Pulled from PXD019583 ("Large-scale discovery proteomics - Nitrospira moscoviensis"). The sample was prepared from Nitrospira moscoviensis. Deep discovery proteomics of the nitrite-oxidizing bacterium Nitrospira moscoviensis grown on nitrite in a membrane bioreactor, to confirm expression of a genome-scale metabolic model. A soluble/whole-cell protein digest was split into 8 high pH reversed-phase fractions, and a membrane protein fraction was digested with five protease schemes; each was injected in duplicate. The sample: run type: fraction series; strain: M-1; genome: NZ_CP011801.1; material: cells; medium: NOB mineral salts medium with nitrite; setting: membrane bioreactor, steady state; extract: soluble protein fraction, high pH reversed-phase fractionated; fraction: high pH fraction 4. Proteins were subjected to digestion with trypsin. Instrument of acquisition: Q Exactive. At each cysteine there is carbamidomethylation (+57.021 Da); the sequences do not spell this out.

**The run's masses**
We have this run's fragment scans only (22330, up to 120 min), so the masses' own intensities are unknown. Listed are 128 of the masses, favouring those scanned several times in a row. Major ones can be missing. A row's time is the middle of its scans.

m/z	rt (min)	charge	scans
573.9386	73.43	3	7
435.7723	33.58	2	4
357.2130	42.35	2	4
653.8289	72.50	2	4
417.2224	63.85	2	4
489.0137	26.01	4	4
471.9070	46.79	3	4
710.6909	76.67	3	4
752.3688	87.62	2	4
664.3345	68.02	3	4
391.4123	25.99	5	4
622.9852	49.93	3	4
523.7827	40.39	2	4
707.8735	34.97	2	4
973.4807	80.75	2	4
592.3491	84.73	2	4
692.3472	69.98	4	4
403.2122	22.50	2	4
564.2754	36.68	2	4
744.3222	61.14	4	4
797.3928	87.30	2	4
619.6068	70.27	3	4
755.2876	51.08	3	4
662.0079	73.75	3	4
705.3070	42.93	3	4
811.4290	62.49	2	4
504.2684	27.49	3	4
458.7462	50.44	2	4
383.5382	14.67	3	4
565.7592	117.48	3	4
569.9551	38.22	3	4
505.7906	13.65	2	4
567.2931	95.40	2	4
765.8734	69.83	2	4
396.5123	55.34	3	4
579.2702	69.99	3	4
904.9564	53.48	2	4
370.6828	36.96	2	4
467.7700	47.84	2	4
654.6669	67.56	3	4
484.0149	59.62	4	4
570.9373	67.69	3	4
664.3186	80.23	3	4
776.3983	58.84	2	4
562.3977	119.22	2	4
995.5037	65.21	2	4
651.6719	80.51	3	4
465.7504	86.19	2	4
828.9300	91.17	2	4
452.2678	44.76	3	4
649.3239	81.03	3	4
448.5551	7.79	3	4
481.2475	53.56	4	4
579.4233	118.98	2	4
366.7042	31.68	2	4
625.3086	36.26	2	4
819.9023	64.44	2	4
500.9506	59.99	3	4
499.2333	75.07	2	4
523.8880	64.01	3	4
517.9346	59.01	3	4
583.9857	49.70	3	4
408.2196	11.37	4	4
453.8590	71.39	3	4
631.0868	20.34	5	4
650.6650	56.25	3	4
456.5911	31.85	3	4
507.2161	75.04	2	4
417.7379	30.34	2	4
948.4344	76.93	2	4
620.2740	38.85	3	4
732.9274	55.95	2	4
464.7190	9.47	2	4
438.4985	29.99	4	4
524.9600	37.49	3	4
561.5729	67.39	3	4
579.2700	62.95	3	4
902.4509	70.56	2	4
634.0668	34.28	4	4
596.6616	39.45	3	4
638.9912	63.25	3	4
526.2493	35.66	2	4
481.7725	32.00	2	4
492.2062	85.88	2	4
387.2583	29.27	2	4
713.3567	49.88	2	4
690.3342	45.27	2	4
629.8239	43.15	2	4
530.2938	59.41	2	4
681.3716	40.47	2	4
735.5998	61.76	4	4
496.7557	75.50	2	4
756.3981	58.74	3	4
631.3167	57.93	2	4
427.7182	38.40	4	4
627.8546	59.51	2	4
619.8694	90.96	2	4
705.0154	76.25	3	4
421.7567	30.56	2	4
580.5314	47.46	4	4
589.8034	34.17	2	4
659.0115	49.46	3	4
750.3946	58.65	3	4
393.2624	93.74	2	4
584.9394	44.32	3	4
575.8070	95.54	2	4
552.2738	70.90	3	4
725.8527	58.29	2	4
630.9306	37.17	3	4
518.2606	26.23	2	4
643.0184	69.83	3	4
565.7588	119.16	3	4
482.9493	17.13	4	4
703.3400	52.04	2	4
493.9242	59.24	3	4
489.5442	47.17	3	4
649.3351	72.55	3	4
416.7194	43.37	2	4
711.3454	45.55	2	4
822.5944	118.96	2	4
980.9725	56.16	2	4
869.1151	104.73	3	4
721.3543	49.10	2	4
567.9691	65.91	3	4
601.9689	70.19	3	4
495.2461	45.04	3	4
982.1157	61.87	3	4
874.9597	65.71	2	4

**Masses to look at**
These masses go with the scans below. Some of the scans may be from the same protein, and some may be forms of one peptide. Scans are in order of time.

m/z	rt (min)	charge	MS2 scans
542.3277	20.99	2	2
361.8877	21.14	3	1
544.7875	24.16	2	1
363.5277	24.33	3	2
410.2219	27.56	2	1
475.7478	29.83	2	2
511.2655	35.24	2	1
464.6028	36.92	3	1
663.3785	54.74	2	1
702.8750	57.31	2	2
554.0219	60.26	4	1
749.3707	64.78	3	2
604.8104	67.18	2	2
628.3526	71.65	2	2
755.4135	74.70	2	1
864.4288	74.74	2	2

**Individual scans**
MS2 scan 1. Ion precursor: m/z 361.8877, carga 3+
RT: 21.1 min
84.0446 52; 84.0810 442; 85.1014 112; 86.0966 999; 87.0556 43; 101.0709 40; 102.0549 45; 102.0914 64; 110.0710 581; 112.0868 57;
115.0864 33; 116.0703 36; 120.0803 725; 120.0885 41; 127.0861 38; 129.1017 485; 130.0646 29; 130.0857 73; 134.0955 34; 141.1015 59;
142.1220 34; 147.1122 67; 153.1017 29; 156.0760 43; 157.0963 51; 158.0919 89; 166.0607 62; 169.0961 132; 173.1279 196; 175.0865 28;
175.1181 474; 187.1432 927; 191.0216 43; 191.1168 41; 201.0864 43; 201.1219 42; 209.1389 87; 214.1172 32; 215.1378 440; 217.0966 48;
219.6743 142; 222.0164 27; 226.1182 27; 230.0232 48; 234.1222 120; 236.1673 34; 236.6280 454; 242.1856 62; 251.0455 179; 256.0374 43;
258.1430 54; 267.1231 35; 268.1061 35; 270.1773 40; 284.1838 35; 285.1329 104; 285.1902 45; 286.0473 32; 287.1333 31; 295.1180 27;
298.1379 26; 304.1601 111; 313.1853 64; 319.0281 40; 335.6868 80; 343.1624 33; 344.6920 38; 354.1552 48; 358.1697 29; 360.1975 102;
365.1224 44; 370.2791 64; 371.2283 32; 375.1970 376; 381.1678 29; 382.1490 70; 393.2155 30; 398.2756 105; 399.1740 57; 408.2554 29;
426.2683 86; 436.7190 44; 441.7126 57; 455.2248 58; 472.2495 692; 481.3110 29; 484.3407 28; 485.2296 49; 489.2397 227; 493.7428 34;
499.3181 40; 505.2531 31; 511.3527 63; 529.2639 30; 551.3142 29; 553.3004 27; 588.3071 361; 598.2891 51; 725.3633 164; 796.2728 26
Matched peaks:
175.1181 → y1
304.1601 → y2
375.1970 → y3
472.2495 → y4
236.6280 → y4²⁺
242.1856 → b2
398.2756 → b4
511.3527 → b5
158.0919 → y1-NH3
287.1333 → y2-NH3
358.1697 → y3-NH3
455.2248 → y4-NH3
141.1015 → b3-H2O²⁺
370.2791 → a4
285.1902 → int KGV
298.1379 → int PAE
371.2283 → int GVLT
84.0446 → Imm-E-H2O
84.0810 → Imm-K-NH3
86.0966 → Imm-L/I
102.0549 → Imm-E
112.0868 → Imm-R-NH3
Possible identities:
  LKGVLTPAER - 0.98
Another precursor seems to contribute: VNFHVENAR, 3+, precursor 362.52. Ions: b2 214.1172, y3 360.1975, y4 489.2397, y5 588.3071, y6 725.3633

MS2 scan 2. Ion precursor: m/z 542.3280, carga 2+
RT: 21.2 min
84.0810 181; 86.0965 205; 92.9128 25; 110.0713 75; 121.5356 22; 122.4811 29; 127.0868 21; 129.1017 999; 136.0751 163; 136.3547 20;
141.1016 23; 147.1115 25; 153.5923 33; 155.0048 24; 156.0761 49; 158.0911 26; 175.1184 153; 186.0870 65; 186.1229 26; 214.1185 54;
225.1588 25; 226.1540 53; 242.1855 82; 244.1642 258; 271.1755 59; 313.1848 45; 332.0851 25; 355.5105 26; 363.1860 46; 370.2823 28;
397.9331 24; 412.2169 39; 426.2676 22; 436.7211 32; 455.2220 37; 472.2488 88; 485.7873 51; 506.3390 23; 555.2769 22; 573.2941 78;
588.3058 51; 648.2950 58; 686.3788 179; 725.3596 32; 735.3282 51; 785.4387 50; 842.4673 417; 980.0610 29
The same neutral mass as scan 1, at another charge and at about the same time. Shared peaks include scan 1's b2, y1 and y4.
Matched peaks:
175.1184 → y1
472.2488 → y4
573.2941 → y5
686.3788 → y6
785.4387 → y7
842.4673 → y8
485.7873 → y9²⁺
242.1855 → b2
158.0911 → y1-NH3
455.2220 → y4-NH3
555.2769 → y5-H2O
225.1588 → b2-NH3
84.0810 → Imm-K-NH3
86.0965 → Imm-L/I
Possible identities:
  LKGVLTPAER - 0.99

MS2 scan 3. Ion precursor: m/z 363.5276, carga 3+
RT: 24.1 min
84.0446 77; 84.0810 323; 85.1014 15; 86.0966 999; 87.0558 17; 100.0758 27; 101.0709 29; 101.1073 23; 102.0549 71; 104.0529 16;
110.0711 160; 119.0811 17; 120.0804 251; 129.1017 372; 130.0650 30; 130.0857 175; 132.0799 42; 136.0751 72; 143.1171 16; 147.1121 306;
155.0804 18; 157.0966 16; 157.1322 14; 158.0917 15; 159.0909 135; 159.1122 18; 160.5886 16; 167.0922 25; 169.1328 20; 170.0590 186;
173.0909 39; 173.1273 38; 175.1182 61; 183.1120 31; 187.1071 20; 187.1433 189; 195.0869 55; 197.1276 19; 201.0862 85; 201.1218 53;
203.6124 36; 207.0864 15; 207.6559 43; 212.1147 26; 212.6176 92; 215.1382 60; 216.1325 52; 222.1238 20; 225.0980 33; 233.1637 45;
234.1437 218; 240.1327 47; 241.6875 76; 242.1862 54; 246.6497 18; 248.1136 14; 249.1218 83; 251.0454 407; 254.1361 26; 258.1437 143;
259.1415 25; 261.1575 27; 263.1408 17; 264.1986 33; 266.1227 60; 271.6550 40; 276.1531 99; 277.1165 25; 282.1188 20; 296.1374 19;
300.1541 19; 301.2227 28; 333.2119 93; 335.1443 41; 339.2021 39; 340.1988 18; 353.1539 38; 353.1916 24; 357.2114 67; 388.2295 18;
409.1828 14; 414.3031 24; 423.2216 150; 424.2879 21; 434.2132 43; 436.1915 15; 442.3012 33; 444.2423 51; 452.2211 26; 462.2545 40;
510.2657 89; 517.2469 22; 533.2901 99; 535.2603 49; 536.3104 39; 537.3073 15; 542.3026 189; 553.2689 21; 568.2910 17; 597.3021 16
Matched peaks:
147.1121 → y1
276.1531 → y2
423.2216 → y3
212.1147 → y3²⁺
536.3104 → y4
266.1227 → b3
353.1539 → b4
452.2211 → b5
553.2689 → b6
129.1017 → y1-H2O
130.0857 → y1-NH3
258.1437 → y2-H2O
130.0650 → y2-NH3²⁺
248.1136 → b3-H2O
335.1443 → b4-H2O
434.2132 → b5-H2O
535.2603 → b6-H2O
101.0709 → a2
282.1188 → int GHS
84.0446 → Imm-E-H2O
84.0810 → Imm-K-NH3
86.0966 → Imm-L/I
101.1073 → Imm-K
102.0549 → Imm-E
110.0711 → Imm-H
120.0804 → Imm-F
Possible identities:
  AGHSVTLFEK - 0.99
Another precursor seems to contribute: IKTVIAEVSK, 3+, precursor 363.23. Ions: y2 234.1437, b2 242.1862, y3 333.2119, b4 442.3012, y4 462.2545, y5 533.2901

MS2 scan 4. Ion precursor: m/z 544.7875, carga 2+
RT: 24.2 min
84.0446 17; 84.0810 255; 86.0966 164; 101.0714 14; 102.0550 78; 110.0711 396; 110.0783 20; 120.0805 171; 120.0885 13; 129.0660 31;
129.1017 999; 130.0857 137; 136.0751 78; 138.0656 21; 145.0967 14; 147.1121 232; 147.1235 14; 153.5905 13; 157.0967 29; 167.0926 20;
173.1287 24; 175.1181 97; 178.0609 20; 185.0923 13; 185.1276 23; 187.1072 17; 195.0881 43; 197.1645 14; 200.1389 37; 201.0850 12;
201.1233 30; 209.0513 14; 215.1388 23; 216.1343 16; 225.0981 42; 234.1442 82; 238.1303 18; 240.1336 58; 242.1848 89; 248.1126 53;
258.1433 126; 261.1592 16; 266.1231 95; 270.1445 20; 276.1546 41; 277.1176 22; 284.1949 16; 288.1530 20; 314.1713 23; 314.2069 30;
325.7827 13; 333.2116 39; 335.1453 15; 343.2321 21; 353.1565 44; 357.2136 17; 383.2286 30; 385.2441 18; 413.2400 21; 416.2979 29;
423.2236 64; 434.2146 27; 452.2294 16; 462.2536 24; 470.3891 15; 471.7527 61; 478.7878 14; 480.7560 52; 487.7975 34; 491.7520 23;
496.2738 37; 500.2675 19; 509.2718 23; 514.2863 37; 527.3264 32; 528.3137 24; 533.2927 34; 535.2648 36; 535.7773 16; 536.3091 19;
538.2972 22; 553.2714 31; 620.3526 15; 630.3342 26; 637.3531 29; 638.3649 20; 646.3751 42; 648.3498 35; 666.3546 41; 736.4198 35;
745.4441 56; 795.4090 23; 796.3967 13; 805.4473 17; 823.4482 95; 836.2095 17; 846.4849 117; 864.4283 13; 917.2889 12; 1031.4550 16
Same neutral mass as scan 3, at another charge and at about the same time. Shared peaks include that scan's b3, b4, b5, b6, y1, y2, y3 and y4.
Matched peaks:
147.1121 → y1
276.1546 → y2
423.2236 → y3
536.3091 → y4
637.3531 → y5
736.4198 → y6
823.4482 → y7
480.7560 → y8²⁺
509.2718 → y9²⁺
129.0660 → b2
266.1231 → b3
353.1565 → b4
452.2294 → b5
553.2714 → b6
666.3546 → b7
129.1017 → y1-H2O
130.0857 → y1-NH3
258.1433 → y2-H2O
805.4473 → y7-H2O
471.7527 → y8-H2O²⁺
500.2675 → y9-H2O²⁺
248.1126 → b3-H2O
335.1453 → b4-H2O
434.2146 → b5-H2O
535.2648 → b6-H2O
648.3498 → b7-H2O
795.4090 → b8-H2O
101.0714 → a2
238.1303 → a3
638.3649 → a7
535.7773 → precursor-H2O²⁺
167.0926 → int GH-CO
173.1287 → int VT-CO
187.1072 → int SV
195.0881 → int GH
201.1233 → int VT
215.1388 → int TL
225.0981 → int HS
261.1592 → int LF
270.1445 → int SVT-H2O
277.1176 → int FE
288.1530 → int SVT
314.2069 → int VTL
84.0446 → Imm-E-H2O
84.0810 → Imm-K-NH3
86.0966 → Imm-L/I
102.0550 → Imm-E
110.0711 → Imm-H
120.0805 → Imm-F
Possible identities:
  AGHSVTLFEK - 0.99
Another precursor seems to contribute: IKTVIAEVSK, 2+, precursor 544.34. Ions: y2 234.1442, b2 242.1848, y3 333.2116, b3 343.2321, y4 462.2536, y5 533.2927, y6 646.3751, y7 745.4441, y8 846.4849

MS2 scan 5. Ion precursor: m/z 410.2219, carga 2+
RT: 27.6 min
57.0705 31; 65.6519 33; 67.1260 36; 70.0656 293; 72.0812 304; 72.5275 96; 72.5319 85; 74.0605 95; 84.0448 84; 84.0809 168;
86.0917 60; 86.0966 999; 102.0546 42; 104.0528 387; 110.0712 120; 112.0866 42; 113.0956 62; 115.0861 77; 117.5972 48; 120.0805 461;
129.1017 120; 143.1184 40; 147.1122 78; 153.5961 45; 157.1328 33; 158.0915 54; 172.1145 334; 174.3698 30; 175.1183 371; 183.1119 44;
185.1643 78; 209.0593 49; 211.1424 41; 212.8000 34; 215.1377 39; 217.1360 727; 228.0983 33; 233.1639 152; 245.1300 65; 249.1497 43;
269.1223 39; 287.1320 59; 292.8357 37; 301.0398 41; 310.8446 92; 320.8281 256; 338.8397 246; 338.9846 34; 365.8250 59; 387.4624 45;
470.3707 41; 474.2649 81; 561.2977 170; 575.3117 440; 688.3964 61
Matched peaks:
175.1183 → y1
474.2649 → y4
575.3117 → y5
688.3964 → y6
245.1300 → b2
158.0915 → y1-NH3
287.1320 → y2-NH3
217.1360 → a2
215.1377 → int IT
74.0605 → Imm-T
84.0448 → Imm-E-H2O
86.0966 → Imm-L/I
102.0546 → Imm-E
104.0528 → Imm-M
112.0866 → Imm-R-NH3
Possible identities:
  MITGLER - 0.98

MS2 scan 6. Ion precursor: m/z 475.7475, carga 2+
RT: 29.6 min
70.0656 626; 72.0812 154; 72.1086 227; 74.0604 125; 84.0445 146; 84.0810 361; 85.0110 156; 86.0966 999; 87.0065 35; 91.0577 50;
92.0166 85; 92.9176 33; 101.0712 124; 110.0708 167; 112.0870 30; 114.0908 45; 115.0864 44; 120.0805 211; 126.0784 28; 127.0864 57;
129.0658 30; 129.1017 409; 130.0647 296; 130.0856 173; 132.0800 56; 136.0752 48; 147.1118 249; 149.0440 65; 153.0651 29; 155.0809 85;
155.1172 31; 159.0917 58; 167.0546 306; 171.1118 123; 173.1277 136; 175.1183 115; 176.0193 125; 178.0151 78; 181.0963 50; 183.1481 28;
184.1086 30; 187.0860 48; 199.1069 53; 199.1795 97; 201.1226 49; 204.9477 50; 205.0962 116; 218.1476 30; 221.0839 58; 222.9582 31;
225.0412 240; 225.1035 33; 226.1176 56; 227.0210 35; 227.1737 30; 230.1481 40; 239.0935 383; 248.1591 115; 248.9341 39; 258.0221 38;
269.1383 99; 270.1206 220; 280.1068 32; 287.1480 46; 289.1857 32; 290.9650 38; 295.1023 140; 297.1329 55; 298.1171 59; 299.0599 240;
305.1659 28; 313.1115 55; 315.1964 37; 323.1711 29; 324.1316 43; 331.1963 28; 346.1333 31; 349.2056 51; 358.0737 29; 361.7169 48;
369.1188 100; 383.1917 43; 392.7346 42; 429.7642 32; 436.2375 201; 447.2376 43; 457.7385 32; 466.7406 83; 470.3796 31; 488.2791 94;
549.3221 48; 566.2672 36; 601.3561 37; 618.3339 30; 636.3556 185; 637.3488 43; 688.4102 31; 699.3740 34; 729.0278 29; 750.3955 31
Matched peaks:
147.1118 → y1
248.1591 → y2
349.2056 → y3
436.2375 → y4
549.3221 → y5
636.3556 → y6
129.1017 → y1-H2O
130.0856 → y1-NH3
230.1481 → y2-H2O
331.1963 → y3-H2O
297.1329 → b2-H2O
298.1171 → b2-NH3
101.0712 → a1
287.1480 → a2
466.7406 → precursor-H2O²⁺
74.0604 → Imm-T
84.0445 → Imm-Q-NH3
84.0810 → Imm-K-NH3
86.0966 → Imm-L/I
159.0917 → Imm-W
Possible identities:
  QWSISTTK - 0.99

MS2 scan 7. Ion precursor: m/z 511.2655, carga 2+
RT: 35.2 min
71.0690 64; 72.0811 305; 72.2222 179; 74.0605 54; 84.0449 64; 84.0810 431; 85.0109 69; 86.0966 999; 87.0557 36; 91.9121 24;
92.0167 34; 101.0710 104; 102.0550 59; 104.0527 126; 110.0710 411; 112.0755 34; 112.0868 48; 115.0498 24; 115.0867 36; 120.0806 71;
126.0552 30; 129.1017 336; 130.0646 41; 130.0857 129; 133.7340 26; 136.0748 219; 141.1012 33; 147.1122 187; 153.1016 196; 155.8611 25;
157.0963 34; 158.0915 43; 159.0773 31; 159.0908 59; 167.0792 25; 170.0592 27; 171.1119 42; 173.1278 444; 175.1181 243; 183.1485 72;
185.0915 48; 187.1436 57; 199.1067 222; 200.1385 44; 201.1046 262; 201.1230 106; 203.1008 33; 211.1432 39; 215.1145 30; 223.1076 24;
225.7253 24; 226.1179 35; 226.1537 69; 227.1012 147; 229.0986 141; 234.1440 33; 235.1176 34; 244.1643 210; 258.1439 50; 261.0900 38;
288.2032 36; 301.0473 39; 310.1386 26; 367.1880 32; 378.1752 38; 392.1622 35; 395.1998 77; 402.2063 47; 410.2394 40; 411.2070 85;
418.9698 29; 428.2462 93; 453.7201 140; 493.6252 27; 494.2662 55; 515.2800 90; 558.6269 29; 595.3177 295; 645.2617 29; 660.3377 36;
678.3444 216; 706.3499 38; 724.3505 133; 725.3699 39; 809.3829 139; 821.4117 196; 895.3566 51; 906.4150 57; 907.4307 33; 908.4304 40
Matched peaks: no assignments
Possible identities: unknown

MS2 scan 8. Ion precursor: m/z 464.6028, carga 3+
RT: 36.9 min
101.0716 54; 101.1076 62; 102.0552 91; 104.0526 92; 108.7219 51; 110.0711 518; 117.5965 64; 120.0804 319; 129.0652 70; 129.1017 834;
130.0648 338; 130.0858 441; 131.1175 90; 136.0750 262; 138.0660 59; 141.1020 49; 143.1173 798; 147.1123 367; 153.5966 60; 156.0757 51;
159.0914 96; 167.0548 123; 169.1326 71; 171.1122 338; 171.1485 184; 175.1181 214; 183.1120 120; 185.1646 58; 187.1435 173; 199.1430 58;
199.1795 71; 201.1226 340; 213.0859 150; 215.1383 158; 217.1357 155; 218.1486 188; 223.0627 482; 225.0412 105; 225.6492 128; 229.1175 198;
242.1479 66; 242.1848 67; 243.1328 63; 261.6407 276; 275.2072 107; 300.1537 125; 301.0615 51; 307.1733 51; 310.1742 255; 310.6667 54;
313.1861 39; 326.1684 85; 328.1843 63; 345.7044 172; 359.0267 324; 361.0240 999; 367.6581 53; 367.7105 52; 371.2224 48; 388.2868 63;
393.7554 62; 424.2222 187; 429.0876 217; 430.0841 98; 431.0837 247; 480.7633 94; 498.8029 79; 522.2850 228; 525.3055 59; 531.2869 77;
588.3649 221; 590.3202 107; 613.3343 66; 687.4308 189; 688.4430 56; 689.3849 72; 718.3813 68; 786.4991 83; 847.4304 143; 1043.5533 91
Matched peaks:
147.1123 → y1
218.1486 → y2
261.6407 → b4²⁺
847.4304 → b7
424.2222 → b7²⁺
480.7633 → b8²⁺
531.2869 → b9²⁺
129.1017 → y1-H2O
130.0858 → y1-NH3
201.1226 → y2-NH3
1043.5533 → b9-H2O
326.1684 → int PVE
101.1076 → Imm-K
102.0552 → Imm-E
110.0711 → Imm-H
Possible identities:
  HLRDPVEITIAK - 0.99

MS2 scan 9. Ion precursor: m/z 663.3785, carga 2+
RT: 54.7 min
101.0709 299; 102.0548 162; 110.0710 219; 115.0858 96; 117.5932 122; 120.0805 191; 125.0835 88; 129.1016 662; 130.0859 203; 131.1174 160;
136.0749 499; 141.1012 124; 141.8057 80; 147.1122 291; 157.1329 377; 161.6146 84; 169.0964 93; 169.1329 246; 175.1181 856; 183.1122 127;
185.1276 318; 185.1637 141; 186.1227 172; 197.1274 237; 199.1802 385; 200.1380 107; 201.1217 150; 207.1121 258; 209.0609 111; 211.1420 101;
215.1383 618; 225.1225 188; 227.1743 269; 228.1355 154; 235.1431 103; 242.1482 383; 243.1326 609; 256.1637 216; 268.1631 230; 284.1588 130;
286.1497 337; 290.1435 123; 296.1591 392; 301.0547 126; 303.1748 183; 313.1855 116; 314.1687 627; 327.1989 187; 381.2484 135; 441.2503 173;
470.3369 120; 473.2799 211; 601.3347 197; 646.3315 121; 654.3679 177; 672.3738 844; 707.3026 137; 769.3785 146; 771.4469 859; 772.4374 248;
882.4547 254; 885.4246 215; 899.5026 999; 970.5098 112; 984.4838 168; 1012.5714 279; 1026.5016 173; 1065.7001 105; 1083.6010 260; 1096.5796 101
Matched peaks:
175.1181 → y1
303.1748 → y2
473.2799 → y4
601.3347 → y5
672.3738 → y6
771.4469 → y7
899.5026 → y8
1012.5714 → y9
243.1326 → b2
314.1687 → b3
286.1497 → y2-NH3
225.1225 → b2-H2O
296.1591 → b3-H2O
102.0548 → a1
215.1383 → a2
654.3679 → precursor-H2O²⁺
157.1329 → int LA-CO
185.1276 → int LA
242.1482 → int IQ
313.1855 → int AIQ
101.0709 → Imm-Q
Possible identities:
  ELAIQVAQAVQR - 0.99

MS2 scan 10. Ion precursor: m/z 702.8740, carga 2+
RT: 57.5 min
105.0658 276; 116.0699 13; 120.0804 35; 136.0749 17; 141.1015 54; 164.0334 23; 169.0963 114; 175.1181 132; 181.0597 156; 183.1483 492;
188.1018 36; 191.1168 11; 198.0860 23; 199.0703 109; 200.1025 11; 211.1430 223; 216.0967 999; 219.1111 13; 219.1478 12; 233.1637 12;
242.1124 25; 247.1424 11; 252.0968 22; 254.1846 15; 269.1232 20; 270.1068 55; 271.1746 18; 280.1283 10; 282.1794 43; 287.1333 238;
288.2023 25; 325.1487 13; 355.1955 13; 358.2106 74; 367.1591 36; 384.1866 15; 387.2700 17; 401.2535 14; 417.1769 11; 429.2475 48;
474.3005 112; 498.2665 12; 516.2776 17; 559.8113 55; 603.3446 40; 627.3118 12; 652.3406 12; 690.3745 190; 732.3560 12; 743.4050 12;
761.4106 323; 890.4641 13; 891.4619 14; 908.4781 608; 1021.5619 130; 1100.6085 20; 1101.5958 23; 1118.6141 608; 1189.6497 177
Matched peaks:
175.1181 → y1
288.2023 → y2
387.2700 → y3
474.3005 → y4
603.3446 → y5
690.3745 → y6
761.4106 → y7
908.4781 → y8
1021.5619 → y9
1118.6141 → y10
559.8113 → y10²⁺
1189.6497 → y11
216.0967 → b2
287.1333 → b3
384.1866 → b4
271.1746 → y2-NH3
743.4050 → y7-H2O
890.4641 → y8-H2O
1100.6085 → y10-H2O
1101.5958 → y10-NH3
198.0860 → b2-H2O
199.0703 → b2-NH3
269.1232 → b3-H2O
270.1068 → b3-NH3
367.1591 → b4-NH3
627.3118 → b6-NH3
188.1018 → a2
141.1015 → int AP-CO
169.0963 → int AP
183.1483 → int PI-CO
191.1168 → int FA-CO
200.1025 → int QA
211.1430 → int PI
219.1111 → int FA
282.1794 → int API
358.2106 → int PIF
429.2475 → int APIF
516.2776 → int PIFAS
120.0804 → Imm-F
891.4619 → y8-H2O 13C
Possible identities:
  SQAPIFASESVIR - 0.99

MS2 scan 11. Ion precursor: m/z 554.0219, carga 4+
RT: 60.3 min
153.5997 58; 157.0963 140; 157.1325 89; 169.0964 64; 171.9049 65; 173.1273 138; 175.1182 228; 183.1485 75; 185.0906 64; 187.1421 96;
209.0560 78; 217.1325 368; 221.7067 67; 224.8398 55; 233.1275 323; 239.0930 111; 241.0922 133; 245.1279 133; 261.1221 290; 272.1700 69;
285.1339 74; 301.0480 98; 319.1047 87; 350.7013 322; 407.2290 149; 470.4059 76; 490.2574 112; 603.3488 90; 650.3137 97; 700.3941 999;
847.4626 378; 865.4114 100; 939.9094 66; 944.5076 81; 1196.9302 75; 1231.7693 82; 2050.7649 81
Matched peaks: no assignments
Possible identities: not identified

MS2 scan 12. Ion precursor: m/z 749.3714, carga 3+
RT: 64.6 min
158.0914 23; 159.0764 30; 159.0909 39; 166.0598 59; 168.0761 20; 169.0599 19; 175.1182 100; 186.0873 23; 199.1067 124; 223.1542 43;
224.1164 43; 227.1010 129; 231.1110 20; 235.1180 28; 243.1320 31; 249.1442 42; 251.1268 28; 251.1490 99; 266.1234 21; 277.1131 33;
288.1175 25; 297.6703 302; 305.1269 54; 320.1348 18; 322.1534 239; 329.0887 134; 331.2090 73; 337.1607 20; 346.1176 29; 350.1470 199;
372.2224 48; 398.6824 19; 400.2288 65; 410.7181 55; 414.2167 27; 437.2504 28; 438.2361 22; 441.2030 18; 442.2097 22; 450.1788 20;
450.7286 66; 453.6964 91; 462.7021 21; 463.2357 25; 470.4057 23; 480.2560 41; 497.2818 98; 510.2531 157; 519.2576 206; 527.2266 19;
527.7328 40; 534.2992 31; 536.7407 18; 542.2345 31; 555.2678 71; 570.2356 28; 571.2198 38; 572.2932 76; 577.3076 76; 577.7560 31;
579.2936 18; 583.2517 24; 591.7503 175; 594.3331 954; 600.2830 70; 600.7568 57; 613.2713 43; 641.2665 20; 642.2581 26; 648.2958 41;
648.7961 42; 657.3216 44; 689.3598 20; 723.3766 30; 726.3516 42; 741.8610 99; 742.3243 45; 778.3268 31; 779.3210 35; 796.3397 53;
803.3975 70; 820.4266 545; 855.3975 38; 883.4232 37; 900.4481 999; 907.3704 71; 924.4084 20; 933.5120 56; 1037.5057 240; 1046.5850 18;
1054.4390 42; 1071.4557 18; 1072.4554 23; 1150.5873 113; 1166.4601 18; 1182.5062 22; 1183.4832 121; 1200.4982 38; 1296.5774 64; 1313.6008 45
Matched peaks:
175.1182 → y1
400.2288 → y3
497.2818 → y4
249.1442 → y4²⁺
594.3331 → y5
297.6703 → y5²⁺
723.3766 → y6
820.4266 → y7
410.7181 → y7²⁺
933.5120 → y8
186.0873 → b2
346.1176 → b3
796.3397 → b7
462.7021 → b8²⁺
1071.4557 → b9
1200.4982 → b10
600.7568 → b10²⁺
1313.6008 → b11
480.2560 → y4-NH3
577.3076 → y5-NH3
803.3975 → y7-NH3
168.0761 → b2-H2O
169.0599 → b2-NH3
329.0887 → b3-NH3
570.2356 → b5-H2O
571.2198 → b5-NH3
641.2665 → b6-H2O
642.2581 → b6-NH3
778.3268 → b7-H2O
907.3704 → b8-NH3
453.6964 → b8-H2O²⁺
1054.4390 → b9-NH3
527.2266 → b9-H2O²⁺
1182.5062 → b10-H2O
1183.4832 → b10-NH3
591.7503 → b10-H2O²⁺
648.2958 → b11-H2O²⁺
158.0914 → a2
199.1067 → int PE-CO
227.1010 → int PE
243.1320 → int LE
266.1234 → int HQ
337.1607 → int AHQ
542.2345 → int HQFE
648.7961 → b11-H2O²⁺ 13C
1072.4554 → b9 13C
Possible identities:
  QGCLEAHQFELLPEPPPQR - 0.99

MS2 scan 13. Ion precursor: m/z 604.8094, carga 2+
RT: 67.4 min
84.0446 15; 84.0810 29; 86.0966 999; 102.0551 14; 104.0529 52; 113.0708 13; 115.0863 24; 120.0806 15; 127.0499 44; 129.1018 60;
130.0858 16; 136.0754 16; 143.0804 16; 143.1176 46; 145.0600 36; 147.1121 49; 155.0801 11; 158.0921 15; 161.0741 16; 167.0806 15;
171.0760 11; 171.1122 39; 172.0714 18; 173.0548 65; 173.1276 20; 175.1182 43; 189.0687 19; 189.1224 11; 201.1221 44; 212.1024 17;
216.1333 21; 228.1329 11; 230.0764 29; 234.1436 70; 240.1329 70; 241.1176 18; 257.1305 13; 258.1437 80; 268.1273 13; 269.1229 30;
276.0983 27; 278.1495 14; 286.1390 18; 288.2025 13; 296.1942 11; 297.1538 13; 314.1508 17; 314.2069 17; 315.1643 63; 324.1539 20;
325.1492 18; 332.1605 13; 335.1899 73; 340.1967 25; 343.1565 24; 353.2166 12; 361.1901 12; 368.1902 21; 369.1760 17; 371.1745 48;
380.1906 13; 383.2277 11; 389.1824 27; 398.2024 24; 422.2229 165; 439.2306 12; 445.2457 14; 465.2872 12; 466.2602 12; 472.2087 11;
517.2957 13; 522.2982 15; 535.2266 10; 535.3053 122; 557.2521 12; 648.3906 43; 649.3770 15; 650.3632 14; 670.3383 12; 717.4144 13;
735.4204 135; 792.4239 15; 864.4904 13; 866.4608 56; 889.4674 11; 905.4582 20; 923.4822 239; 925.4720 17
Matched peaks:
147.1121 → y1
234.1436 → y2
335.1899 → y3
422.2229 → y4
535.3053 → y5
648.3906 → y6
735.4204 → y7
866.4608 → y8
923.4822 → y9
173.0548 → b2
286.1390 → b3
343.1565 → b4
129.1018 → y1-H2O
130.0858 → y1-NH3
216.1333 → y2-H2O
517.2957 → y5-H2O
717.4144 → y7-H2O
268.1273 → b3-H2O
325.1492 → b4-H2O
145.0600 → a2
258.1437 → a3
315.1643 → a4
143.1176 → int GI-CO
161.0741 → int GM-CO
171.1122 → int GI
173.1276 → int SI-CO
189.0687 → int GM
201.1221 → int SI
228.1329 → int GIG
276.0983 → int GMS
296.1942 → int SIL-H2O
314.1508 → int MSI-H2O
314.2069 → int SIL
332.1605 → int MSI
389.1824 → int IGMS
445.2457 → int MSIL
84.0810 → Imm-K-NH3
86.0966 → Imm-L/I
104.0529 → Imm-M
Possible identities:
  N[+0.9840]GIGMSILSTSK - 0.98

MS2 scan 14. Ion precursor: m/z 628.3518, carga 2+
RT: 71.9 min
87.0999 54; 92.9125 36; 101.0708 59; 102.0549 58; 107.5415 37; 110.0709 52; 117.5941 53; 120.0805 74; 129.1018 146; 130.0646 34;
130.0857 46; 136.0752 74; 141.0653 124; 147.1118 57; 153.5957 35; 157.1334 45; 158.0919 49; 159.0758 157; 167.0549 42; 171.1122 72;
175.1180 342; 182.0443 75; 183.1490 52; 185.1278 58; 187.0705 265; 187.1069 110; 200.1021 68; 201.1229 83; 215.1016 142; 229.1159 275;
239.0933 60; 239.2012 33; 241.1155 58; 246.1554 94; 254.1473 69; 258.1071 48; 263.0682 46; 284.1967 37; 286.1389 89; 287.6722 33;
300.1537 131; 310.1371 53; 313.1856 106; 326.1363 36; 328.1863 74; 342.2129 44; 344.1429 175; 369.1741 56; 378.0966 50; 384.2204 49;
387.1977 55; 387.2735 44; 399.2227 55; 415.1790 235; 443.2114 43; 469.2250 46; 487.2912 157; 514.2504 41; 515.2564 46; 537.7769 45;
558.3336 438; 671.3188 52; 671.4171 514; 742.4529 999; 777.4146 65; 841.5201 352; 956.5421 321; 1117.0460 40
Matched peaks:
175.1180 → y1
246.1554 → y2
487.2912 → y4
558.3336 → y5
671.4171 → y6
742.4529 → y7
841.5201 → y8
956.5421 → y9
187.0705 → b2
300.1537 → b3
415.1790 → b4
514.2504 → b5
158.0919 → y1-NH3
342.2129 → y3-NH3
159.0758 → a2
157.1334 → int AL-CO
171.1122 → int VA
185.1278 → int AL
187.1069 → int DV-CO
200.1021 → int AQ
201.1229 → int DL-CO
215.1016 → int DV
229.1159 → int DL
284.1967 → int VAL
286.1389 → int DVA
313.1856 → int LAQ
328.1863 → int LDV
344.1429 → int DLD
384.2204 → int ALAQ
399.2227 → int LDVA
443.2114 → int DLDV
101.0708 → Imm-Q
Possible identities:
  ADLDVALAQIAR - 0.99

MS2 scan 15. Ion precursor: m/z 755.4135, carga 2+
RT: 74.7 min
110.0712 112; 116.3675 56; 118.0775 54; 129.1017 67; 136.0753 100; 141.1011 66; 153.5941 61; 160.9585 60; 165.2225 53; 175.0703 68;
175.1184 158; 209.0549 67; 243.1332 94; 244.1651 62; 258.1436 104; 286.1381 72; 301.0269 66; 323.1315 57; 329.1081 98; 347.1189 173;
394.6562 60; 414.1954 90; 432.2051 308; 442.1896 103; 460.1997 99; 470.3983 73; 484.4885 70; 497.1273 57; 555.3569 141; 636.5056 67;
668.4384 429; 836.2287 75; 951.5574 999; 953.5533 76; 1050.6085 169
Matched peaks:
175.1184 → y1
555.3569 → y5
668.4384 → y6
951.5574 → y9
1050.6085 → y10
175.0703 → b2
347.1189 → b4
460.1997 → b5
329.1081 → b4-H2O
442.1896 → b5-H2O
432.2051 → a5
286.1381 → int DGI
Possible identities:
  SSDGIVPADIPVLAR - 0.99

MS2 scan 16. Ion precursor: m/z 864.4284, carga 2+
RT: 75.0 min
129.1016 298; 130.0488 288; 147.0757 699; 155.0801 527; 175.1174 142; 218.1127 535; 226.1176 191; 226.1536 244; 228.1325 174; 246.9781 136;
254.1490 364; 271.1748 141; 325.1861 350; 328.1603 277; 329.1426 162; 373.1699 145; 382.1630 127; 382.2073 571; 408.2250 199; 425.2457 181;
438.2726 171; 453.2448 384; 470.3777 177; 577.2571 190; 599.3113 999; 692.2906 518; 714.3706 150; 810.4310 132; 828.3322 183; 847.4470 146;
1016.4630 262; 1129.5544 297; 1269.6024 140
Matched peaks: no assignments
Possible identities: no peptide assigned

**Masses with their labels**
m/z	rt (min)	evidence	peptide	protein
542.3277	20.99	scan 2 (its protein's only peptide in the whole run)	LKGVLTPAER	Na+-translocating membrane potential-generating system MpsC domain-containing protein (A0A0K2GJU0) (rests on one peptide)
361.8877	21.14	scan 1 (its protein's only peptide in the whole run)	LKGVLTPAER	Na+-translocating membrane potential-generating system MpsC domain-containing protein (A0A0K2GJU0) (rests on one peptide)
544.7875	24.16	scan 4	AGHSVTLFEK	gltD
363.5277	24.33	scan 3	AGHSVTLFEK	gltD
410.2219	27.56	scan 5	MITGLER	rpsH
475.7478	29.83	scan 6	QWSISTTK	gltD
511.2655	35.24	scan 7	unlabelled	-
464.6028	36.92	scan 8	HLRDPVEITIAK	deaD
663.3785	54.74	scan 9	ELAIQVAQAVQR	deaD
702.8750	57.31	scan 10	SQAPIFASESVIR	BFN domain-containing protein (A0A0K2GBD7)
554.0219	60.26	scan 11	unlabelled	-
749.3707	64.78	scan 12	QGCLEAHQFELLPEPPPQR	gltD
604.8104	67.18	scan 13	N[+0.9840]GIGMSILSTSK	rpsH
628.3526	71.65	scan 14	ADLDVALAQIAR	Putative RND efflux system, membrane fusion protein (A0A0K2G6B4)
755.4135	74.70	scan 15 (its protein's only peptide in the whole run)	SSDGIVPADIPVLAR	histidine kinase (A0A0K2GFK1) (rests on one peptide)
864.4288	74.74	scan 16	unlabelled	-

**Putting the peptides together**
- Scans 3, 4, 6 and 12: 3 peptides of Glutamate synthase [NADPH] small chain (gltD, A0A0K2GGQ9). These scans cover residues 167-176, 306-324 and 350-357 of its 478 residues.
- Scans 5 and 13: 2 peptides of Small ribosomal subunit protein uS8 (rpsH, A0A0K2G9M0). These scans cover residues 72-78 and 98-109 of its 131 residues.
- Scans 8 and 9: 2 peptides of DEAD-box ATP-dependent RNA helicase RhpA (deaD, A0A0K2GCU7). These scans cover residues 99-110 and 214-225 of its 576 residues.